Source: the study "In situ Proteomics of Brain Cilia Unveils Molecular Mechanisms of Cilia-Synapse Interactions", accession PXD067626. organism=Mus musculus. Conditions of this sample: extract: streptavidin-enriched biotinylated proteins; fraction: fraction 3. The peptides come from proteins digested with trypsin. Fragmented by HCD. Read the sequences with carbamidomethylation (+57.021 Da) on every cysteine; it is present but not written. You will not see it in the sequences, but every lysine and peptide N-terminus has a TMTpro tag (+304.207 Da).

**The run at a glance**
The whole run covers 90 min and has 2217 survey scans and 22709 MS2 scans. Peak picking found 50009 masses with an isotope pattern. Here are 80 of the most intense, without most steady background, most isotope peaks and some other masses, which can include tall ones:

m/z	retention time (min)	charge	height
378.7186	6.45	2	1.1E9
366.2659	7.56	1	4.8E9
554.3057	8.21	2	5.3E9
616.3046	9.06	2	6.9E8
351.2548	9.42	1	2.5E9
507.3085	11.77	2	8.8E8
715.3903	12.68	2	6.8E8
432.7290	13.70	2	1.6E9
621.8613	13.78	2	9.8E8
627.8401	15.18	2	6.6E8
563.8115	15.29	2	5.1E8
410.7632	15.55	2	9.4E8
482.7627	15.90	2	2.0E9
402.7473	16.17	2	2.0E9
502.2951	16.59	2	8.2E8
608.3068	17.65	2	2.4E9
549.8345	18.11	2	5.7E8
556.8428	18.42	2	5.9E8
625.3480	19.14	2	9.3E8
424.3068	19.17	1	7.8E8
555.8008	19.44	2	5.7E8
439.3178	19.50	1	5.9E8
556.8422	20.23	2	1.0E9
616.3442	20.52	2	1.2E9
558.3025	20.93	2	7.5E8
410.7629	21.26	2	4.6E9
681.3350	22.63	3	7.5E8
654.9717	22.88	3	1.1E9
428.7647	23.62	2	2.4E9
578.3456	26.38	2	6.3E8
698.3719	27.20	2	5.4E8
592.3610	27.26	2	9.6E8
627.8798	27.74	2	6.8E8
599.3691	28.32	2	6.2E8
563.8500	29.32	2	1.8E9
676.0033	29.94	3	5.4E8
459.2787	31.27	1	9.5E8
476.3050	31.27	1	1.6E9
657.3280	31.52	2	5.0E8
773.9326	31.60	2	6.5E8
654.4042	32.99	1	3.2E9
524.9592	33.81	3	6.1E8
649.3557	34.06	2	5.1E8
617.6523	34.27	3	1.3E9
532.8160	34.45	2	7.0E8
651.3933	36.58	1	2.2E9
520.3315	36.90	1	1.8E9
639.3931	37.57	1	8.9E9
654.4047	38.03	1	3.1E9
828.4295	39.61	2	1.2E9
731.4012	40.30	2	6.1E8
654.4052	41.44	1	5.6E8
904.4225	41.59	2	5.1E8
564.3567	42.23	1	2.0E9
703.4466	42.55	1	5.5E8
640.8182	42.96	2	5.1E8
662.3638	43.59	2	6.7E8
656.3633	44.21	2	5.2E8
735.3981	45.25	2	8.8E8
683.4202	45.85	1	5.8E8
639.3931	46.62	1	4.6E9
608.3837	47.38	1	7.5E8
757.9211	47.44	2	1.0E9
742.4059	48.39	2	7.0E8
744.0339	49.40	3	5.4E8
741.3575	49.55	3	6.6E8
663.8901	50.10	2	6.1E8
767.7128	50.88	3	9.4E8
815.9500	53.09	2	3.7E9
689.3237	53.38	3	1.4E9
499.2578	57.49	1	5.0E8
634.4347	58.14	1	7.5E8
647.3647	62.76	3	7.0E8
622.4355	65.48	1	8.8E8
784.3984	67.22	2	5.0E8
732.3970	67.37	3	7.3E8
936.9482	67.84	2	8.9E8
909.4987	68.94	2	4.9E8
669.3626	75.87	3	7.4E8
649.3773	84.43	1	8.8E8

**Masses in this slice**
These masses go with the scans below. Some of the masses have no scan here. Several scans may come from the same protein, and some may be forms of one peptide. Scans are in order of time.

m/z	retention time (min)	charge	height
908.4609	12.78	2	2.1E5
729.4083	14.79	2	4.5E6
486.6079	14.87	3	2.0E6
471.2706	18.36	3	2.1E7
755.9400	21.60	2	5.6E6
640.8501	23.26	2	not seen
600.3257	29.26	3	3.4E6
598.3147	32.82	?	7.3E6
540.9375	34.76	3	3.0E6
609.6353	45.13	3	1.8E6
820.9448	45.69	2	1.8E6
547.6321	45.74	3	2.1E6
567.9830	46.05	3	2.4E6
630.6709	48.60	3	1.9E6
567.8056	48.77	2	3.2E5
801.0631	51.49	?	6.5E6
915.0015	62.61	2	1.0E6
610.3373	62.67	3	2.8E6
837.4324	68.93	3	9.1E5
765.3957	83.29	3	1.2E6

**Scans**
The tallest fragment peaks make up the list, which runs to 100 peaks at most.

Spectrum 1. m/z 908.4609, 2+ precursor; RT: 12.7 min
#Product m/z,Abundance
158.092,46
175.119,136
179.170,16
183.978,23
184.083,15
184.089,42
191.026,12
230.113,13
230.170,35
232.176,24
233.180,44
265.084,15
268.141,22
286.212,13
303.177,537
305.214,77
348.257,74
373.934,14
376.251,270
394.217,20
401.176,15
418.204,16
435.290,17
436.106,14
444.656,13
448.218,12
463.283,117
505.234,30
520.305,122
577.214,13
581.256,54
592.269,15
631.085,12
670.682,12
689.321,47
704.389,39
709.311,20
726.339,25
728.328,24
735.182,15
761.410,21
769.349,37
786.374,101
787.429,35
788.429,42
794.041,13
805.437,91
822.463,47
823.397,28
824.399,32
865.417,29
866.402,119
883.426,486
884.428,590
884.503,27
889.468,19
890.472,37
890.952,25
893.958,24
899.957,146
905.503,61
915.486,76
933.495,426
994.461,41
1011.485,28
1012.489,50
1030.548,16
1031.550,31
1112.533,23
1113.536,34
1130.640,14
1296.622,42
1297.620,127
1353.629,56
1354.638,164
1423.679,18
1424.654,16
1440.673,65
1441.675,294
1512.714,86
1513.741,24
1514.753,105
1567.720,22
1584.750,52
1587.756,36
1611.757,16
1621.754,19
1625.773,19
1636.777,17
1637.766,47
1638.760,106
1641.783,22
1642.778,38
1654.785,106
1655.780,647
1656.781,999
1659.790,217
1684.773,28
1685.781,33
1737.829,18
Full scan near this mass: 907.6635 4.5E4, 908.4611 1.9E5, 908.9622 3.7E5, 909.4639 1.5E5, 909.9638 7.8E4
Ions assigned:
- 175.12: y1
- 303.18: y3
- 418.20: y4
- 505.23: y5
- 592.27: y6
- 689.32: y7
- 786.37: y8
- 883.43: y9
- 1011.49: y10
- 1112.53: y11
- 1296.62: y13
- 1353.63: y14
- 1440.67: y15
- 376.25: b1
- 463.28: b2
- 520.31: b3
- 704.39: b5
- 805.44: b6
- 933.50: b7
- 1030.55: b8
- 1513.74: b13
- 158.09: y1-NH3
- 401.18: y4-NH3
- 769.35: y8-NH3
- 865.42: y9-H2O
- 866.40: y9-NH3
- 994.46: y10-NH3
- 787.43: b6-H2O
- 915.49: b7-H2O
- 348.26: a1
- 435.29: a2
- 905.50: a7
- 230.11: int(TQ)
- 581.26: int(PPPSSD)
- 305.21: cleaved tag
Likeliest peptide: ASGPSTQPPPSSDGAR (confidence 0.99)
Protein: Inactive phospholipid phosphatase 7 (Plpp7, Q91WB2)

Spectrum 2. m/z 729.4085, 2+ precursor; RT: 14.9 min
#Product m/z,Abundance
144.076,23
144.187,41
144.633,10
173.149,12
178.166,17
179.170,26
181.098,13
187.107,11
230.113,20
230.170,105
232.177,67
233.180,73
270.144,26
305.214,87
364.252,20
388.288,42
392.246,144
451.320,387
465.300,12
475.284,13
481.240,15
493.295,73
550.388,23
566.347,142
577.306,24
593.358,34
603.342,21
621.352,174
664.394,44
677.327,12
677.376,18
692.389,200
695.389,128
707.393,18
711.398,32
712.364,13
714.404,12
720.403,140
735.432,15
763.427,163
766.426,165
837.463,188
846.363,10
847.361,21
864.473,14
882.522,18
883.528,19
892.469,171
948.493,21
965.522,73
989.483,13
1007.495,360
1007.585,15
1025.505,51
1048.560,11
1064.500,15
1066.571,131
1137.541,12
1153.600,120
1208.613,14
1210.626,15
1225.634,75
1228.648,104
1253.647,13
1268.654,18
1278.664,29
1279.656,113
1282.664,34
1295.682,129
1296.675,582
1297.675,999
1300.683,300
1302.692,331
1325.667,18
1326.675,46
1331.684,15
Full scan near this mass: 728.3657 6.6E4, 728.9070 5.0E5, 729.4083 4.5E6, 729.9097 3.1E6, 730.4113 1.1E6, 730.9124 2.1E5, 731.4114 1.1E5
Ions assigned:
- 451.32: y1
- 566.35: y2
- 695.39: y3
- 766.43: y4
- 837.46: y5
- 965.52: y6
- 1066.57: y7
- 392.25: b1
- 493.30: b2
- 621.35: b3
- 692.39: b4
- 763.43: b5
- 892.47: b6
- 1007.50: b7
- 677.38: y3-H2O
- 948.49: y6-NH3
- 1048.56: y7-H2O
- 475.28: b2-H2O
- 603.34: b3-H2O
- 989.48: b7-H2O
- 364.25: a1
- 465.30: a2
- 593.36: a3
- 664.39: a4
- 735.43: a5
- 864.47: a6
- 720.40: p-H2O(2+)
- 230.11: int(TQ)
- 305.21: cleaved tag
Likeliest peptide: STQAAEDK (confidence 0.99)
Protein: Heat shock protein 75 kDa, mitochondrial (Trap1, Q9CQN1)

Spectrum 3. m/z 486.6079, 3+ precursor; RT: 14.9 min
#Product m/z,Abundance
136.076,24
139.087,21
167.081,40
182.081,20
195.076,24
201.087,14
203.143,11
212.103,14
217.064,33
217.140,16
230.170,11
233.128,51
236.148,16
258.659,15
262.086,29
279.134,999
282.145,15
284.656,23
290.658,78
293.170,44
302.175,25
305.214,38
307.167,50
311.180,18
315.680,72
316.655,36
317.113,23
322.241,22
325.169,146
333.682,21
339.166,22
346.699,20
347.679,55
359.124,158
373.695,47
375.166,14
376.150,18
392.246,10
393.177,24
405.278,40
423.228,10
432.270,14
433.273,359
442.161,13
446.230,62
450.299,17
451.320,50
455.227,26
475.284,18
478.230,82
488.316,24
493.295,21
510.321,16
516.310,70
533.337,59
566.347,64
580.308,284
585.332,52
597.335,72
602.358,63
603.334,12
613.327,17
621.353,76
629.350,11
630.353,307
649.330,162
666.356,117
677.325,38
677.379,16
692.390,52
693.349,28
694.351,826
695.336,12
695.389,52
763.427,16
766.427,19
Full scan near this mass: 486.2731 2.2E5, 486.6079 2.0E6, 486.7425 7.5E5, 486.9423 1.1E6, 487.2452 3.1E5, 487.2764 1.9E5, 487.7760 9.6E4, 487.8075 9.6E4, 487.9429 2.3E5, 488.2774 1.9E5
The same neutral mass as scan 2, at another charge and at about the same time. The peaks in common include that scan's b2, b3, b4, b5, y1, y2, y3 and y4.
Ions assigned:
- 451.32: y1
- 566.35: y2
- 695.39: y3
- 766.43: y4
- 392.25: b1
- 493.30: b2
- 621.35: b3
- 692.39: b4
- 763.43: b5
- 677.38: y3-H2O
- 475.28: b2-H2O
- 305.21: cleaved tag
Likeliest peptide: STQAAEDK (confidence 0.90)
Protein: Heat shock protein 75 kDa, mitochondrial (Trap1, Q9CQN1)

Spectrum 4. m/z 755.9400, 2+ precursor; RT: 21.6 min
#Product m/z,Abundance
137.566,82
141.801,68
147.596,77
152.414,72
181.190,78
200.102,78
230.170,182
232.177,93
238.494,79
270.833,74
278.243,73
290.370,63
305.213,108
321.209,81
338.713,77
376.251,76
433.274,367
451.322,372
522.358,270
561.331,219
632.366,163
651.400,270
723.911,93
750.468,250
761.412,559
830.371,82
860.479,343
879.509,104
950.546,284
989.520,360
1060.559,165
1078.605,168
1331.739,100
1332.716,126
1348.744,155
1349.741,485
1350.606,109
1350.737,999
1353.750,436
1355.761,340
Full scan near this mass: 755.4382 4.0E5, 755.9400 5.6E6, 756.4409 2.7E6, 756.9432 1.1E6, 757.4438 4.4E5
Ions assigned:
- 451.32: y1
- 522.36: y2
- 651.40: y3
- 750.47: y4
- 879.51: y5
- 950.55: y6
- 1078.61: y7
- 433.27: b1
- 561.33: b2
- 632.37: b3
- 761.41: b4
- 860.48: b5
- 989.52: b6
- 1060.56: b7
- 200.10: int(QA)
- 305.21: cleaved tag
Likeliest peptide: QQAEVEAK (confidence 0.99)
Protein: Intermembrane lipid transfer protein VPS13A (Vps13a, Q5H8C4)

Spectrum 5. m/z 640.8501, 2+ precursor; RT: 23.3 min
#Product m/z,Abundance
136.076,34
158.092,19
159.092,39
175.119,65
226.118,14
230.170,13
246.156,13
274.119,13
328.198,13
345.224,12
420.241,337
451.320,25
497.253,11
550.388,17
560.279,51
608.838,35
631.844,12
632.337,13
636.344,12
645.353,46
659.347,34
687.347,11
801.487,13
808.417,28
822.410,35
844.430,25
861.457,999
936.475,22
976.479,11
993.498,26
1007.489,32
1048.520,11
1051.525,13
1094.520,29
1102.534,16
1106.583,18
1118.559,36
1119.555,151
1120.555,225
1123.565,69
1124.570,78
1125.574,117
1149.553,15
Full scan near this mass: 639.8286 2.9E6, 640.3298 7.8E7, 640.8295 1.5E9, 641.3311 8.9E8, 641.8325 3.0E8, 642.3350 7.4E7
Ions assigned:
- 175.12: y1
- 345.22: y3
- 636.34: y5
- 861.46: y7
- 420.24: b1
- 645.35: b3
- 808.42: b4
- 936.48: b5
- 993.50: b6
- 1106.58: b7
- 158.09: y1-NH3
- 328.20: y3-NH3
- 844.43: y7-NH3
- 631.84: p-H2O(2+)
- 632.34: p-NH3(2+)
- 226.12: int(PQ)
- 687.35: int(PQYQGL)
- 136.08: Y immonium
Likeliest peptide: DPQYQGLR (confidence 0.98)
Protein: Serine--tRNA ligase, mitochondrial (Sars2, Q9JJL8)

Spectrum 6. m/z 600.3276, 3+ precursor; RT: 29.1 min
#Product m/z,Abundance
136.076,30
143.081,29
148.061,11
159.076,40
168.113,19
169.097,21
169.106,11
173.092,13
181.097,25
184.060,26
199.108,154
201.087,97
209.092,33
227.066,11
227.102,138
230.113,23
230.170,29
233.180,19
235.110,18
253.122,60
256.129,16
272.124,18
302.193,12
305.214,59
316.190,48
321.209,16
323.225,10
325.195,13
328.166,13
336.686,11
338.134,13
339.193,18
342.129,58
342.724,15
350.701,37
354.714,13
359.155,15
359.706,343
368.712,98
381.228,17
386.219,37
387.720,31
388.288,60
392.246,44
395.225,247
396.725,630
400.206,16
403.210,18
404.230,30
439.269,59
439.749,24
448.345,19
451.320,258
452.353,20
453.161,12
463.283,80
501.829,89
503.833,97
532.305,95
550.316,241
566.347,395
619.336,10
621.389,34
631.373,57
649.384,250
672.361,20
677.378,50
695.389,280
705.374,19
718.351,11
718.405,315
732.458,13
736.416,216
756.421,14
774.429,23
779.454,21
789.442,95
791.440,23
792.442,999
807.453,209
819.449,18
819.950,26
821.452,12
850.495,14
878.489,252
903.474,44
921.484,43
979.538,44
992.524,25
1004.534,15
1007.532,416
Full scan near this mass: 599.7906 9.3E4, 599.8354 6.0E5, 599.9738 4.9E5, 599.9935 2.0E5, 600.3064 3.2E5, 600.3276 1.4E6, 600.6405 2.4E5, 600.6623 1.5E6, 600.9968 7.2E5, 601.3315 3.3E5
Ions assigned:
- 451.32: y1
- 566.35: y2
- 695.39: y3
- 792.44: y4
- 396.73: y4(2+)
- 921.48: y5
- 992.52: y6
- 392.25: b1
- 463.28: b2
- 550.32: b3
- 649.38: b4
- 736.42: b5
- 807.45: b6
- 878.49: b7
- 1007.53: b8
- 677.38: y3-H2O
- 339.19: y3-H2O(2+)
- 774.43: y4-H2O
- 387.72: y4-H2O(2+)
- 903.47: y5-H2O
- 532.31: b3-H2O
- 631.37: b4-H2O
- 718.41: b5-H2O
- 789.44: b6-H2O
- 621.39: a4
- 779.45: a6
- 850.50: a7
- 979.54: a8
- 143.08: int(AA)
- 159.08: int(AS)
- 173.09: int(AE-CO)
- 199.11: int(EP-CO)
- 201.09: int(AE)
- 209.09: int(EP-H2O)
- 227.10: int(EP)
- 230.11: int(SAA)
- 272.12: int(AAE)
- 342.13: int(PED)
- 359.16: int(SAAE)
- 305.21: cleaved tag
Likeliest peptide: SASVSAAEPEDK (confidence 0.99)
Protein: Intermembrane lipid transfer protein VPS13A (Vps13a, Q5H8C4)

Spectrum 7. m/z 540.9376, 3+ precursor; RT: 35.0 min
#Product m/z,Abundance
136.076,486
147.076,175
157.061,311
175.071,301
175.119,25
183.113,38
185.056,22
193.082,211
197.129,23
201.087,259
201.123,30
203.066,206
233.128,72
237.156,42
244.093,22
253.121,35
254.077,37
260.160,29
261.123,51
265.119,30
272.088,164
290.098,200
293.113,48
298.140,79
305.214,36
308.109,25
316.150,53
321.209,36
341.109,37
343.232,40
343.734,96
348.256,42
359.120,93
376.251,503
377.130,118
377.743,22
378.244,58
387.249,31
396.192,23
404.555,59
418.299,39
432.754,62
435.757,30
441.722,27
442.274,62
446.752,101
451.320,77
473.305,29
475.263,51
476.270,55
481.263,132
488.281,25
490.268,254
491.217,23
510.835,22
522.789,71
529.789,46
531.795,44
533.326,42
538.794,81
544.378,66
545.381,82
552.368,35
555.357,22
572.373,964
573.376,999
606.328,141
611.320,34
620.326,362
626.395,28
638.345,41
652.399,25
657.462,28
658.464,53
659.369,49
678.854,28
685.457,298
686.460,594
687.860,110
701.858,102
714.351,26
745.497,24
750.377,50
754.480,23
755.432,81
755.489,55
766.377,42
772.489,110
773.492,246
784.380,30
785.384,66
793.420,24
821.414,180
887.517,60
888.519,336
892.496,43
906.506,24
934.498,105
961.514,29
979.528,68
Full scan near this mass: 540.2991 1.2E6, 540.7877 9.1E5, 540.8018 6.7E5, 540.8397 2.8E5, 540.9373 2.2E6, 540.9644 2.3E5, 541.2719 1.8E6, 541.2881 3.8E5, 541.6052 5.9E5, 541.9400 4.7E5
Ions assigned:
- 442.27: b1
- 555.36: b2
- 626.40: b3
- 755.43: b4
- 892.50: b5
- 446.75: b5(2+)
- 979.53: b6
- 490.27: b6(2+)
- 538.79: b7(2+)
- 620.33: b8(2+)
- 701.86: b9(2+)
- 766.38: b10(2+)
- 201.09: y2-H2O
- 961.51: b6-H2O
- 481.26: b6-H2O(2+)
- 529.79: b7-H2O(2+)
- 611.32: b8-H2O(2+)
- 136.08: Y immonium
- 305.21: cleaved tag
Likeliest peptide: HLAEHSPYYEA (confidence 0.99)
Protein: Heat shock protein 75 kDa, mitochondrial (Trap1, Q9CQN1)

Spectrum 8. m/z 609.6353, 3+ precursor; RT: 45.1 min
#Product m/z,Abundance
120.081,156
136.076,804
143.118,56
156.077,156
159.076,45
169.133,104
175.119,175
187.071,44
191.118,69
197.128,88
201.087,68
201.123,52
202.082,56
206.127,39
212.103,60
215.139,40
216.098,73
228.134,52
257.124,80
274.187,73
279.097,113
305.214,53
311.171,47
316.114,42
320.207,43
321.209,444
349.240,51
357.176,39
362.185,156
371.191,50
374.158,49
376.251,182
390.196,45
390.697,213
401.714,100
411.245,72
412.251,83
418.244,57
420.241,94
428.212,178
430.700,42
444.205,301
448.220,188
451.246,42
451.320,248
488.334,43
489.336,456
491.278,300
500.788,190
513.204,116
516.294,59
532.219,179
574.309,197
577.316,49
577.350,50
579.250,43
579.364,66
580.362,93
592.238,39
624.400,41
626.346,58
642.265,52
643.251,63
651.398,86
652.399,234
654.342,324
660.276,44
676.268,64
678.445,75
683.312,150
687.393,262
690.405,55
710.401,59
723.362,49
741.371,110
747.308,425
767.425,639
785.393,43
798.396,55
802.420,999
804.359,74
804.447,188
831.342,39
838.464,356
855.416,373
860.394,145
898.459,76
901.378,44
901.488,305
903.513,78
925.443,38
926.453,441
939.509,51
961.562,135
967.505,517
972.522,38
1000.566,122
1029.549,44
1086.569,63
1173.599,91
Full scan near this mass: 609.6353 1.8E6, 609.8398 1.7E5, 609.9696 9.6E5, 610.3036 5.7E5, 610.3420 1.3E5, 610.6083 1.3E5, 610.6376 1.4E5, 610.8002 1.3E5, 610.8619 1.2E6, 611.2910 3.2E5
Ions assigned:
- 156.08: y1
- 257.12: y2
- 532.22: y4
- 660.28: y5
- 747.31: y6
- 374.16: y6(2+)
- 860.39: y7
- 430.70: y7(2+)
- 376.25: b1
- 489.34: b2
- 652.40: b3
- 767.43: b4
- 838.46: b5
- 967.51: b6
- 642.27: y5-H2O
- 643.25: y5-NH3
- 683.31: y6-CH4SO
- 925.44: y8-CH4SO
- 579.25: y10-H2O(2+)
- 624.40: a3
- 939.51: a6
- 316.11: int(DAE)
- 136.08: Y immonium
- 305.21: cleaved tag
Likeliest peptide: ALYDAELSQM[Oxidation]QTH (confidence 0.99)
Protein: Keratin, type II cytoskeletal 6B (KRT6B, P04259, Homo sapiens) (or a close relative), a common contaminant

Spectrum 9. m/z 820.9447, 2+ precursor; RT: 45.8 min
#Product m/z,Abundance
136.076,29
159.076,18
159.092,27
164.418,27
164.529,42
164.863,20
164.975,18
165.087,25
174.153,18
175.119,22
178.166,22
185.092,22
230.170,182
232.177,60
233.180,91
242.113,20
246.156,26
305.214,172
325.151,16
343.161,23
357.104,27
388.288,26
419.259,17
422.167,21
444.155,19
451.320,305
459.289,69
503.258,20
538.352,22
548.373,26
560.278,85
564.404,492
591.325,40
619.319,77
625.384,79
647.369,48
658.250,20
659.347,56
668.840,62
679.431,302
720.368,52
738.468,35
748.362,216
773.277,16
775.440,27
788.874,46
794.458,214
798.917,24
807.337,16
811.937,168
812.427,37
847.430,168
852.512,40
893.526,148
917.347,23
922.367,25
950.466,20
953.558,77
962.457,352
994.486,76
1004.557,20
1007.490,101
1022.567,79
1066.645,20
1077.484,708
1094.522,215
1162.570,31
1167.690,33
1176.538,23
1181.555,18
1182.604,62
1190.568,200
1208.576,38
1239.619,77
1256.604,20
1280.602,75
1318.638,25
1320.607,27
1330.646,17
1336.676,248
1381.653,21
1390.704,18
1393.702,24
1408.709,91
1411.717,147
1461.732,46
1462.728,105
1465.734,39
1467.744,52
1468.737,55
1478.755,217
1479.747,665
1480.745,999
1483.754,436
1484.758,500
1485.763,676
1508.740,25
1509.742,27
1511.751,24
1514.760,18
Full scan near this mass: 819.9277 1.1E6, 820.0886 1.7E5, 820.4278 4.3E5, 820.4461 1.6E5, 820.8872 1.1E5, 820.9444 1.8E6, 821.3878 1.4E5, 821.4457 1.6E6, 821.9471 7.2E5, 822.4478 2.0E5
Ions assigned:
- 451.32: y1
- 564.40: y2
- 679.43: y3
- 794.46: y4
- 893.53: y5
- 1022.57: y6
- 1182.60: y7
- 1239.62: y8
- 459.29: b2
- 619.32: b3
- 748.36: b4
- 847.43: b5
- 962.46: b6
- 1077.48: b7
- 1190.57: b8
- 1004.56: y6-H2O
- 591.33: a3
- 720.37: a4
- 1162.57: a8
- 811.94: p-H2O(2+)
- 812.43: p-NH3(2+)
- 305.21: cleaved tag
Likeliest peptide: PGCEVDDLK (confidence 0.99)
Protein: Eukaryotic translation initiation factor 2 subunit 3, X-linked (Eif2s3x, Q9Z0N1) (or a close relative)

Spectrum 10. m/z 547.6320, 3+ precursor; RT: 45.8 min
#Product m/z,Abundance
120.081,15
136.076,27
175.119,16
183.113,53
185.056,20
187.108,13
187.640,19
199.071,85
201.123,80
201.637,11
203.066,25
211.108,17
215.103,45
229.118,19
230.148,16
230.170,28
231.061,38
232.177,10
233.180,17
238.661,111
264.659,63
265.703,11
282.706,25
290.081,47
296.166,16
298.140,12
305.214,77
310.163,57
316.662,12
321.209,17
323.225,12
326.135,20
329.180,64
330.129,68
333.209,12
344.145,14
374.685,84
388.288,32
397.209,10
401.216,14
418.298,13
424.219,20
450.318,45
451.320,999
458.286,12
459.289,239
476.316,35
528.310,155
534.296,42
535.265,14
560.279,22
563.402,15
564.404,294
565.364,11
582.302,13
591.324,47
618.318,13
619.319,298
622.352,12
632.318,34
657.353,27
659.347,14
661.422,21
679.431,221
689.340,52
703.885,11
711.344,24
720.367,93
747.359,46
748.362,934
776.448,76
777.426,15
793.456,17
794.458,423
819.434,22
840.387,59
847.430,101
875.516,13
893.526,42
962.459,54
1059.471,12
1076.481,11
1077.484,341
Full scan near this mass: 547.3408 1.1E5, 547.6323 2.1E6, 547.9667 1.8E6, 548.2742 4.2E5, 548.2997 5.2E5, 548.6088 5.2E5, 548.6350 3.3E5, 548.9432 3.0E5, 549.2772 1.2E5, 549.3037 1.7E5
The same neutral mass as scan 9, at another charge and at about the same time. The peaks in common include that scan's b5, b6, b7, y1, y2, y3, y4 and y5.
Ions assigned:
- 451.32: y1
- 564.40: y2
- 282.71: y2(2+)
- 679.43: y3
- 794.46: y4
- 893.53: y5
- 459.29: b2
- 619.32: b3
- 748.36: b4
- 847.43: b5
- 962.46: b6
- 1077.48: b7
- 661.42: y3-H2O
- 776.45: y4-H2O
- 777.43: y4-NH3
- 875.52: y5-H2O
- 1059.47: b7-H2O
- 591.32: a3
- 720.37: a4
- 819.43: a5
- 187.11: int(VD-CO)
- 201.12: int(EV-CO)
- 203.07: int(DD-CO)
- 211.11: int(EV-H2O)
- 215.10: int(VD)
- 229.12: int(EV)
- 231.06: int(DD)
- 290.08: int(CE)
- 326.14: int(EVD-H2O)
- 330.13: int(VDD)
- 344.15: int(EVD)
- 305.21: cleaved tag
Likeliest peptide: PGCEVDDLK (confidence 0.99)
Protein: Eukaryotic translation initiation factor 2 subunit 3, X-linked (Eif2s3x, Q9Z0N1) (or a close relative)

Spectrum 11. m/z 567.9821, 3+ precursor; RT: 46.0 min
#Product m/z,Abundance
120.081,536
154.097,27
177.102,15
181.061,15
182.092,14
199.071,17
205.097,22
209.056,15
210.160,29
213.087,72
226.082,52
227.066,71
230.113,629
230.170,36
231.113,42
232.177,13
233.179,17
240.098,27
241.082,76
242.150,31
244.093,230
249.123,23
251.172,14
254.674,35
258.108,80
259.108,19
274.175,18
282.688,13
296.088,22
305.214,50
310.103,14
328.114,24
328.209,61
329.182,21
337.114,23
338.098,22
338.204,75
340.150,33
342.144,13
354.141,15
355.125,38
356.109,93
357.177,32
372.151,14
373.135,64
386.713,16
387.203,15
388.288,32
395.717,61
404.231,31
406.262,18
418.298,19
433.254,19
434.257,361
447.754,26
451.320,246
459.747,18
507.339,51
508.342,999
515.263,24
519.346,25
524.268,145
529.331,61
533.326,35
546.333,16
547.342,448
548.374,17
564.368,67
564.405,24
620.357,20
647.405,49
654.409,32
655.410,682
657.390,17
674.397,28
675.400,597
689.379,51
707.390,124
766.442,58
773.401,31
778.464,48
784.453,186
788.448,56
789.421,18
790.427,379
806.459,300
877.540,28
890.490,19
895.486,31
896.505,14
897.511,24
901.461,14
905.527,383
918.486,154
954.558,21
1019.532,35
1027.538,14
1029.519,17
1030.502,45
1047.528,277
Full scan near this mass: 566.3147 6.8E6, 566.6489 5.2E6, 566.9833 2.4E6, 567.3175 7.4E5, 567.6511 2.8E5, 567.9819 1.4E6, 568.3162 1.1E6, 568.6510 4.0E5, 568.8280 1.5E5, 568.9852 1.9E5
Ions assigned:
- 451.32: y1
- 508.34: y2
- 254.67: y2(2+)
- 655.41: y3
- 328.21: y3(2+)
- 784.45: y4
- 1027.54: y6
- 434.26: b1
- 547.34: b2
- 675.40: b3
- 790.43: b4
- 918.49: b5
- 1047.53: b6
- 766.44: y4-H2O
- 895.49: y5-NH3
- 447.75: y5-H2O(2+)
- 529.33: b2-H2O
- 657.39: b3-H2O
- 773.40: b4-NH3
- 901.46: b5-NH3
- 1029.52: b6-H2O
- 1030.50: b6-NH3
- 406.26: a1
- 519.35: a2
- 647.41: a3
- 890.49: a5
- 1019.53: a6
- 177.10: int(FG-CO)
- 205.10: int(FG)
- 230.11: int(QE-CO)
- 240.10: int(QE-H2O)
- 242.15: int(LQ)
- 244.09: int(QD)
- 258.11: int(QE)
- 355.13: int(DQE-H2O)
- 357.18: int(LQD)
- 372.15: int(QDQ)
- 373.14: int(DQE)
- 120.08: F immonium
- 305.21: cleaved tag
Likeliest peptide: ELQDQEFGK (confidence 0.99)
Protein: 182 kDa tankyrase-1-binding protein (Tnks1bp1, P58871)

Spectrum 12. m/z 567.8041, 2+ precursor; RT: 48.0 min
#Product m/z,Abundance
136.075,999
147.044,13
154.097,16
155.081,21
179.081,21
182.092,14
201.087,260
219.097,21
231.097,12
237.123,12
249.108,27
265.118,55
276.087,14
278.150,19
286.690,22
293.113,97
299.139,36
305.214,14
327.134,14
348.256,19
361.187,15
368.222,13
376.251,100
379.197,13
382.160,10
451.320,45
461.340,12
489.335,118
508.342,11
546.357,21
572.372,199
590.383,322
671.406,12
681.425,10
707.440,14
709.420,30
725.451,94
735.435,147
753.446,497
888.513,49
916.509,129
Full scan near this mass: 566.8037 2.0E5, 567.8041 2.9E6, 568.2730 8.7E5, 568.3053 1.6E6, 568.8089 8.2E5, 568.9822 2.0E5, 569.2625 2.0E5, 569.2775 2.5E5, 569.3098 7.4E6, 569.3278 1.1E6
Ions assigned:
- 219.10: y2
- 382.16: y3
- 376.25: b1
- 489.34: b2
- 590.38: b3
- 753.45: b4
- 916.51: b5
- 201.09: y2-H2O
- 572.37: b3-H2O
- 735.44: b4-H2O
- 348.26: a1
- 461.34: a2
- 725.45: a4
- 888.51: a5
- 237.12: int(TY-CO)
- 265.12: int(TY)
- 293.11: int(YE)
- 299.14: int(YY-CO)
- 327.13: int(YY)
- 136.08: Y immonium
- 305.21: cleaved tag
Likeliest peptide: AITYYEA (confidence 0.95)
Protein: Tetratricopeptide repeat protein 21B (Ttc21b, Q0HA38)

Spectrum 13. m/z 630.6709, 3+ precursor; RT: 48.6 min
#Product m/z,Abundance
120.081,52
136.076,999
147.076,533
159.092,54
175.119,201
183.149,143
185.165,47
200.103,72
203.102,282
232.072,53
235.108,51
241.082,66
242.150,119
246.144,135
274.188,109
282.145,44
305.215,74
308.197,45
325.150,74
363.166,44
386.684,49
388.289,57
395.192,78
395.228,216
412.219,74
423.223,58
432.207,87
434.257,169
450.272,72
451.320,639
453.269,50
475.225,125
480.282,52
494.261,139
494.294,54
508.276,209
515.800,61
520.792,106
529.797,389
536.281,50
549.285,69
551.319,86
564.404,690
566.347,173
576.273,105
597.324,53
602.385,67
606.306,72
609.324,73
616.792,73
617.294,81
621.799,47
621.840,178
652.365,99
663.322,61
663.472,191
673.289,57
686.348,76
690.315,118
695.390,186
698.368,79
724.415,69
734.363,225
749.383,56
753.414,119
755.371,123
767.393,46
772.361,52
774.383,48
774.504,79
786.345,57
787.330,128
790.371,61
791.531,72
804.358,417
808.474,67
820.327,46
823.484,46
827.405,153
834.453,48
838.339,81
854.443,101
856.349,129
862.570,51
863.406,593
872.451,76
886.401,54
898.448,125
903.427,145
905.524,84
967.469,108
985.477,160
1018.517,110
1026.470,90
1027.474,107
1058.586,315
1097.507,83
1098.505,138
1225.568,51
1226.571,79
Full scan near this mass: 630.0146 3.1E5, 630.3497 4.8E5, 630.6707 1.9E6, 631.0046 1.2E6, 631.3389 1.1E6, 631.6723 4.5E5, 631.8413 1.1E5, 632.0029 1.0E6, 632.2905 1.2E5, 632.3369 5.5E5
Ions assigned:
- 451.32: y1
- 566.35: y2
- 695.39: y3
- 808.47: y4
- 905.52: y5
- 453.27: y5(2+)
- 434.26: b1
- 597.32: b2
- 698.37: b3
- 827.41: b4
- 898.45: b5
- 985.48: b6
- 967.47: b6-H2O
- 136.08: Y immonium
- 305.22: cleaved tag
Likeliest peptide: EYTEASPLEDK (confidence 0.99)
Protein: Intermembrane lipid transfer protein VPS13A (Vps13a, Q5H8C4)

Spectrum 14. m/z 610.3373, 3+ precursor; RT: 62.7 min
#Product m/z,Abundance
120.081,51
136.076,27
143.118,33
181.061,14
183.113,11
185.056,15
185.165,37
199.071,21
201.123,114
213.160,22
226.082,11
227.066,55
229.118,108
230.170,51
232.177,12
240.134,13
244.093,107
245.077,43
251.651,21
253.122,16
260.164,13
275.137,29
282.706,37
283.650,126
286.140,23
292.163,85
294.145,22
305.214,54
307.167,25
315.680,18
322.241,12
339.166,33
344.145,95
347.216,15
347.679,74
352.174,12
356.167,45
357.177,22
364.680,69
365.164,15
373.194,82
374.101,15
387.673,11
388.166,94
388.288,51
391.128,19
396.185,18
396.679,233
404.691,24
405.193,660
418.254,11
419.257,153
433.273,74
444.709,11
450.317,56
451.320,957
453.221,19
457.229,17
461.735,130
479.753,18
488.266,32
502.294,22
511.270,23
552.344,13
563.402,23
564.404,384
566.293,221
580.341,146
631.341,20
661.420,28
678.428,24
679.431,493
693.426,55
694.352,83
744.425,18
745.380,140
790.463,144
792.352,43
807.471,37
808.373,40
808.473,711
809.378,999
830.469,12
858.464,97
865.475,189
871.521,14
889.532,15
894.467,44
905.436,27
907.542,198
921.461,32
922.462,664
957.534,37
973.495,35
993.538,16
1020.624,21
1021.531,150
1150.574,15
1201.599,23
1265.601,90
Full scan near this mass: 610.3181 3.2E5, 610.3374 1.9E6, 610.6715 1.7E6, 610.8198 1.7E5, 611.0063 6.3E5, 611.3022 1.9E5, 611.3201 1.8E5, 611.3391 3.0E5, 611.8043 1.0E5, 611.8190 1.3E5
Ions assigned:
- 451.32: y1
- 564.40: y2
- 282.71: y2(2+)
- 679.43: y3
- 808.47: y4
- 907.54: y5
- 1020.62: y6
- 419.26: b1
- 566.29: b2
- 694.35: b3
- 809.38: b4
- 922.46: b5
- 1021.53: b6
- 1150.57: b7
- 1265.60: b8
- 661.42: y3-H2O
- 790.46: y4-H2O
- 889.53: y5-H2O
- 502.29: b2-CH4SO
- 745.38: b4-CH4SO
- 792.35: b4-NH3
- 858.46: b5-CH4SO
- 905.44: b5-NH3
- 957.53: b6-CH4SO
- 1201.60: b8-CH4SO
- 894.47: a5
- 993.54: a6
- 185.17: int(LV-CO)
- 201.12: int(DL-CO)
- 213.16: int(LV)
- 227.07: int(ED-H2O)
- 229.12: int(DL)
- 244.09: int(QD)
- 245.08: int(ED)
- 344.15: int(VED)
- 357.18: int(QDL)
- 391.13: int(M[Oxidation]QD)
- 457.23: int(DLVE)
- 305.21: cleaved tag
Likeliest peptide: NM[Oxidation]QDLVEDLK (confidence 0.99)
Protein: Keratin, type II cytoskeletal 6B (KRT6B, P04259, Homo sapiens) (or a close relative), a common contaminant

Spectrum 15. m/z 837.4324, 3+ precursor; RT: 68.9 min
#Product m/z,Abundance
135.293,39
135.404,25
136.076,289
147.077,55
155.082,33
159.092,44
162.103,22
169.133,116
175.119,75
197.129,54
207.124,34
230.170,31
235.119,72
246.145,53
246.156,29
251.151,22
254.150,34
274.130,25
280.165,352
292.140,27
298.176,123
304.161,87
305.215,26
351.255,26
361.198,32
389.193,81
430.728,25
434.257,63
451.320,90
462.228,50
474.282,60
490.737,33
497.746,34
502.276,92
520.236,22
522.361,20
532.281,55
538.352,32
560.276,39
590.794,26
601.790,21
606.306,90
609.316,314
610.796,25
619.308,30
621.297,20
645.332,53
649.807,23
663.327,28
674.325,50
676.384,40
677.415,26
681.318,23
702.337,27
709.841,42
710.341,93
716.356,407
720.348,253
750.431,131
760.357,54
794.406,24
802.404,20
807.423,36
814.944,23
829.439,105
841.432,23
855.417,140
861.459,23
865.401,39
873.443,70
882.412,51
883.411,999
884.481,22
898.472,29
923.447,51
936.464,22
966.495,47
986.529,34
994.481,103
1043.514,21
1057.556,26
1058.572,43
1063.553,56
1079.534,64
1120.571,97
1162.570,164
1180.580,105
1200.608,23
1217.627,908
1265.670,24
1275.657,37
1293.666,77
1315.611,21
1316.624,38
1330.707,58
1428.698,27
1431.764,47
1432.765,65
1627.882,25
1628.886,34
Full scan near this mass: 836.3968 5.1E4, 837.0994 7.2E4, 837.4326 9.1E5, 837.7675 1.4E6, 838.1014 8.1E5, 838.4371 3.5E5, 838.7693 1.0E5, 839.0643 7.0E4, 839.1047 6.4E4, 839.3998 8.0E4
Ions assigned:
- 175.12: y1
- 304.16: y2
- 520.24: y4
- 619.31: y5
- 716.36: y6
- 829.44: y7
- 966.50: y8
- 1063.55: y9
- 532.28: y9(2+)
- 1120.57: y10
- 1217.63: y11
- 609.32: y11(2+)
- 1330.71: y12
- 1431.76: y13
- 1627.88: y15
- 434.26: b1
- 606.31: b3
- 663.33: b4
- 720.35: b5
- 883.41: b6
- 1079.53: b8
- 1180.58: b9
- 1293.67: b10
- 841.43: b14(2+)
- 1200.61: y11-NH3
- 702.34: b5-H2O
- 865.40: b6-H2O
- 1162.57: b9-H2O
- 1275.66: b10-H2O
- 855.42: a6
- 1265.67: a10
- 155.08: int(PG)
- 169.13: int(PV-CO)
- 197.13: int(PV)
- 207.12: int(PH-CO)
- 235.12: int(PH)
- 251.15: int(HL)
- 280.17: int(PVT-H2O)
- 292.14: int(GPH)
- 298.18: int(PVT)
- 389.19: int(PGPH)
- 502.28: int(PGPHL)
- 136.08: Y immonium
- 305.22: cleaved tag
- 1432.77: y13+i
- 1628.89: y15+i
Likeliest peptide: EGDGGYPVTIPGPHLPVSEER (confidence 0.99)
Protein: Rho guanine nucleotide exchange factor 12 (Arhgef12, Q8R4H2)

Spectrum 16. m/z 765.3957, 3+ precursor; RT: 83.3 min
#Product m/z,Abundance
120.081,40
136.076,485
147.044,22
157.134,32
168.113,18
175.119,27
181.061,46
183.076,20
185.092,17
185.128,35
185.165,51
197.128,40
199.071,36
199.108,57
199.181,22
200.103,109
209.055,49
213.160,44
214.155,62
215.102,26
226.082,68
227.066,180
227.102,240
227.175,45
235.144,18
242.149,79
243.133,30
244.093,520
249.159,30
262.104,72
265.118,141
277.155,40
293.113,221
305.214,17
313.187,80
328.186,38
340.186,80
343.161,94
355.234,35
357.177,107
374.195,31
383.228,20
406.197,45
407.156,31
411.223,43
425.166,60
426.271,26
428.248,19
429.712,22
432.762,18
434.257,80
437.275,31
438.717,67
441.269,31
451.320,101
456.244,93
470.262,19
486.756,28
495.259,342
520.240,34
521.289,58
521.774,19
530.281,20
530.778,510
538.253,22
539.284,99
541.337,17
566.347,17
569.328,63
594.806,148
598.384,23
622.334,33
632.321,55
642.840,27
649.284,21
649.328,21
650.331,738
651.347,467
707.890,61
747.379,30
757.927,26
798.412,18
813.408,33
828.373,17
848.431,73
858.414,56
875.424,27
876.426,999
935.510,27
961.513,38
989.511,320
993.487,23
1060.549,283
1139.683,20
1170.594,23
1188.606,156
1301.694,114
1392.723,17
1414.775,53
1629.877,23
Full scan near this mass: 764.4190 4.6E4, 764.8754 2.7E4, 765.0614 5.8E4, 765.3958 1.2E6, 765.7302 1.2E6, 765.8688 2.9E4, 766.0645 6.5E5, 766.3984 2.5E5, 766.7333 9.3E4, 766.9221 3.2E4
Ions assigned:
- 262.10: y2
- 425.17: y3
- 538.25: y4
- 993.49: y8
- 434.26: b1
- 521.29: b2
- 650.33: b3
- 747.38: b4
- 876.43: b5
- 989.51: b6
- 1060.55: b7
- 1188.61: b8
- 1301.69: b9
- 1414.78: b10
- 244.09: y2-H2O
- 407.16: y3-H2O
- 520.24: y4-H2O
- 649.28: y5-NH3
- 632.32: b3-H2O
- 858.41: b5-H2O
- 1170.59: b8-H2O
- 622.33: a3
- 848.43: a5
- 961.51: a6
- 157.13: int(LA-CO)
- 185.13: int(LA)
- 185.17: int(LV-CO)
- 199.11: int(EP-CO)
- 199.18: int(LL-CO)
- 200.10: int(AQ)
- 213.16: int(LV)
- 214.16: int(QL-CO)
- 215.10: int(VD)
- 227.10: int(EP)
- 227.18: int(LL)
- 242.15: int(QL)
- 243.13: int(EL)
- 249.16: int(IY-CO)
- 265.12: int(YE-CO)
- 277.16: int(IY)
- 293.11: int(YE)
- 313.19: int(LAQ)
- 328.19: int(LVD)
- 340.19: int(PEL)
- 343.16: int(VDQ)
- 355.23: int(QLL)
- 357.18: int(DQI)
- 406.20: int(IYE)
- 411.22: int(PELA)
- 426.27: int(LAQL)
- 441.27: int(LLVD)
- 456.24: int(LVDQ)
- 539.28: int(PELAQ)
- 136.08: Y immonium
- 305.21: cleaved tag
Likeliest peptide: ESEPELAQLLVDQIYEN (confidence 0.99)
Protein: Heat shock protein 75 kDa, mitochondrial (Trap1, Q9CQN1)

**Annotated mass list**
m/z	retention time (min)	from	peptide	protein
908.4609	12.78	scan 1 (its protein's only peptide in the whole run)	ASGPSTQPPPSSDGAR	Plpp7 (rests on one peptide)
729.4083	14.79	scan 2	STQAAEDK	Trap1
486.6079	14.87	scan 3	STQAAEDK	Trap1
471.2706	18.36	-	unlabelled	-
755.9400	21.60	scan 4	QQAEVEAK	Vps13a
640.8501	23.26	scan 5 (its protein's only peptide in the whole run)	DPQYQGLR	Sars2 (rests on one peptide)
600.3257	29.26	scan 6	SASVSAAEPEDK	Vps13a
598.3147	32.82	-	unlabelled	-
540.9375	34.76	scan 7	HLAEHSPYYEA	Trap1
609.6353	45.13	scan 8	ALYDAELSQM[Oxidation]QTH	KRT6B of Homo sapiens (or a close relative), a contaminant
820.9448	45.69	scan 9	PGCEVDDLK	Eif2s3x (or a close relative)
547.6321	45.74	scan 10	PGCEVDDLK	Eif2s3x (or a close relative)
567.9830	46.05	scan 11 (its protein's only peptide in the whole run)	ELQDQEFGK	Tnks1bp1 (rests on one peptide)
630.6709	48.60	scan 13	EYTEASPLEDK	Vps13a
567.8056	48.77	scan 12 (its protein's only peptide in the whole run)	AITYYEA	Ttc21b (rests on one peptide)
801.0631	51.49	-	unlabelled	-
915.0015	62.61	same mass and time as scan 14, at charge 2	NM[Oxidation]QDLVEDLK	KRT6B of Homo sapiens (or a close relative), a contaminant
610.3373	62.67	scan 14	NM[Oxidation]QDLVEDLK	KRT6B of Homo sapiens (or a close relative), a contaminant
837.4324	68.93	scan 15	EGDGGYPVTIPGPHLPVSEER	Arhgef12
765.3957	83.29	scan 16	ESEPELAQLLVDQIYEN	Trap1

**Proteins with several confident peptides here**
- Scans 2, 3, 7 and 16: 3 peptides of Heat shock protein 75 kDa, mitochondrial (Trap1, Q9CQN1). These scans cover residues 61-68, 508-518 and 661-677 of its 706 residues.
- Scans 4, 6 and 13: 3 peptides of Intermembrane lipid transfer protein VPS13A (Vps13a, Q5H8C4). These scans cover residues 403-410, 1017-1028 and 2576-2586 of its 3166 residues.
- Scans 8 and 14: 2 peptides of Keratin, type II cytoskeletal 6B (KRT6B, P04259, Homo sapiens), a common contaminant. These scans cover residues 241-250 and 300-312 of its 564 residues.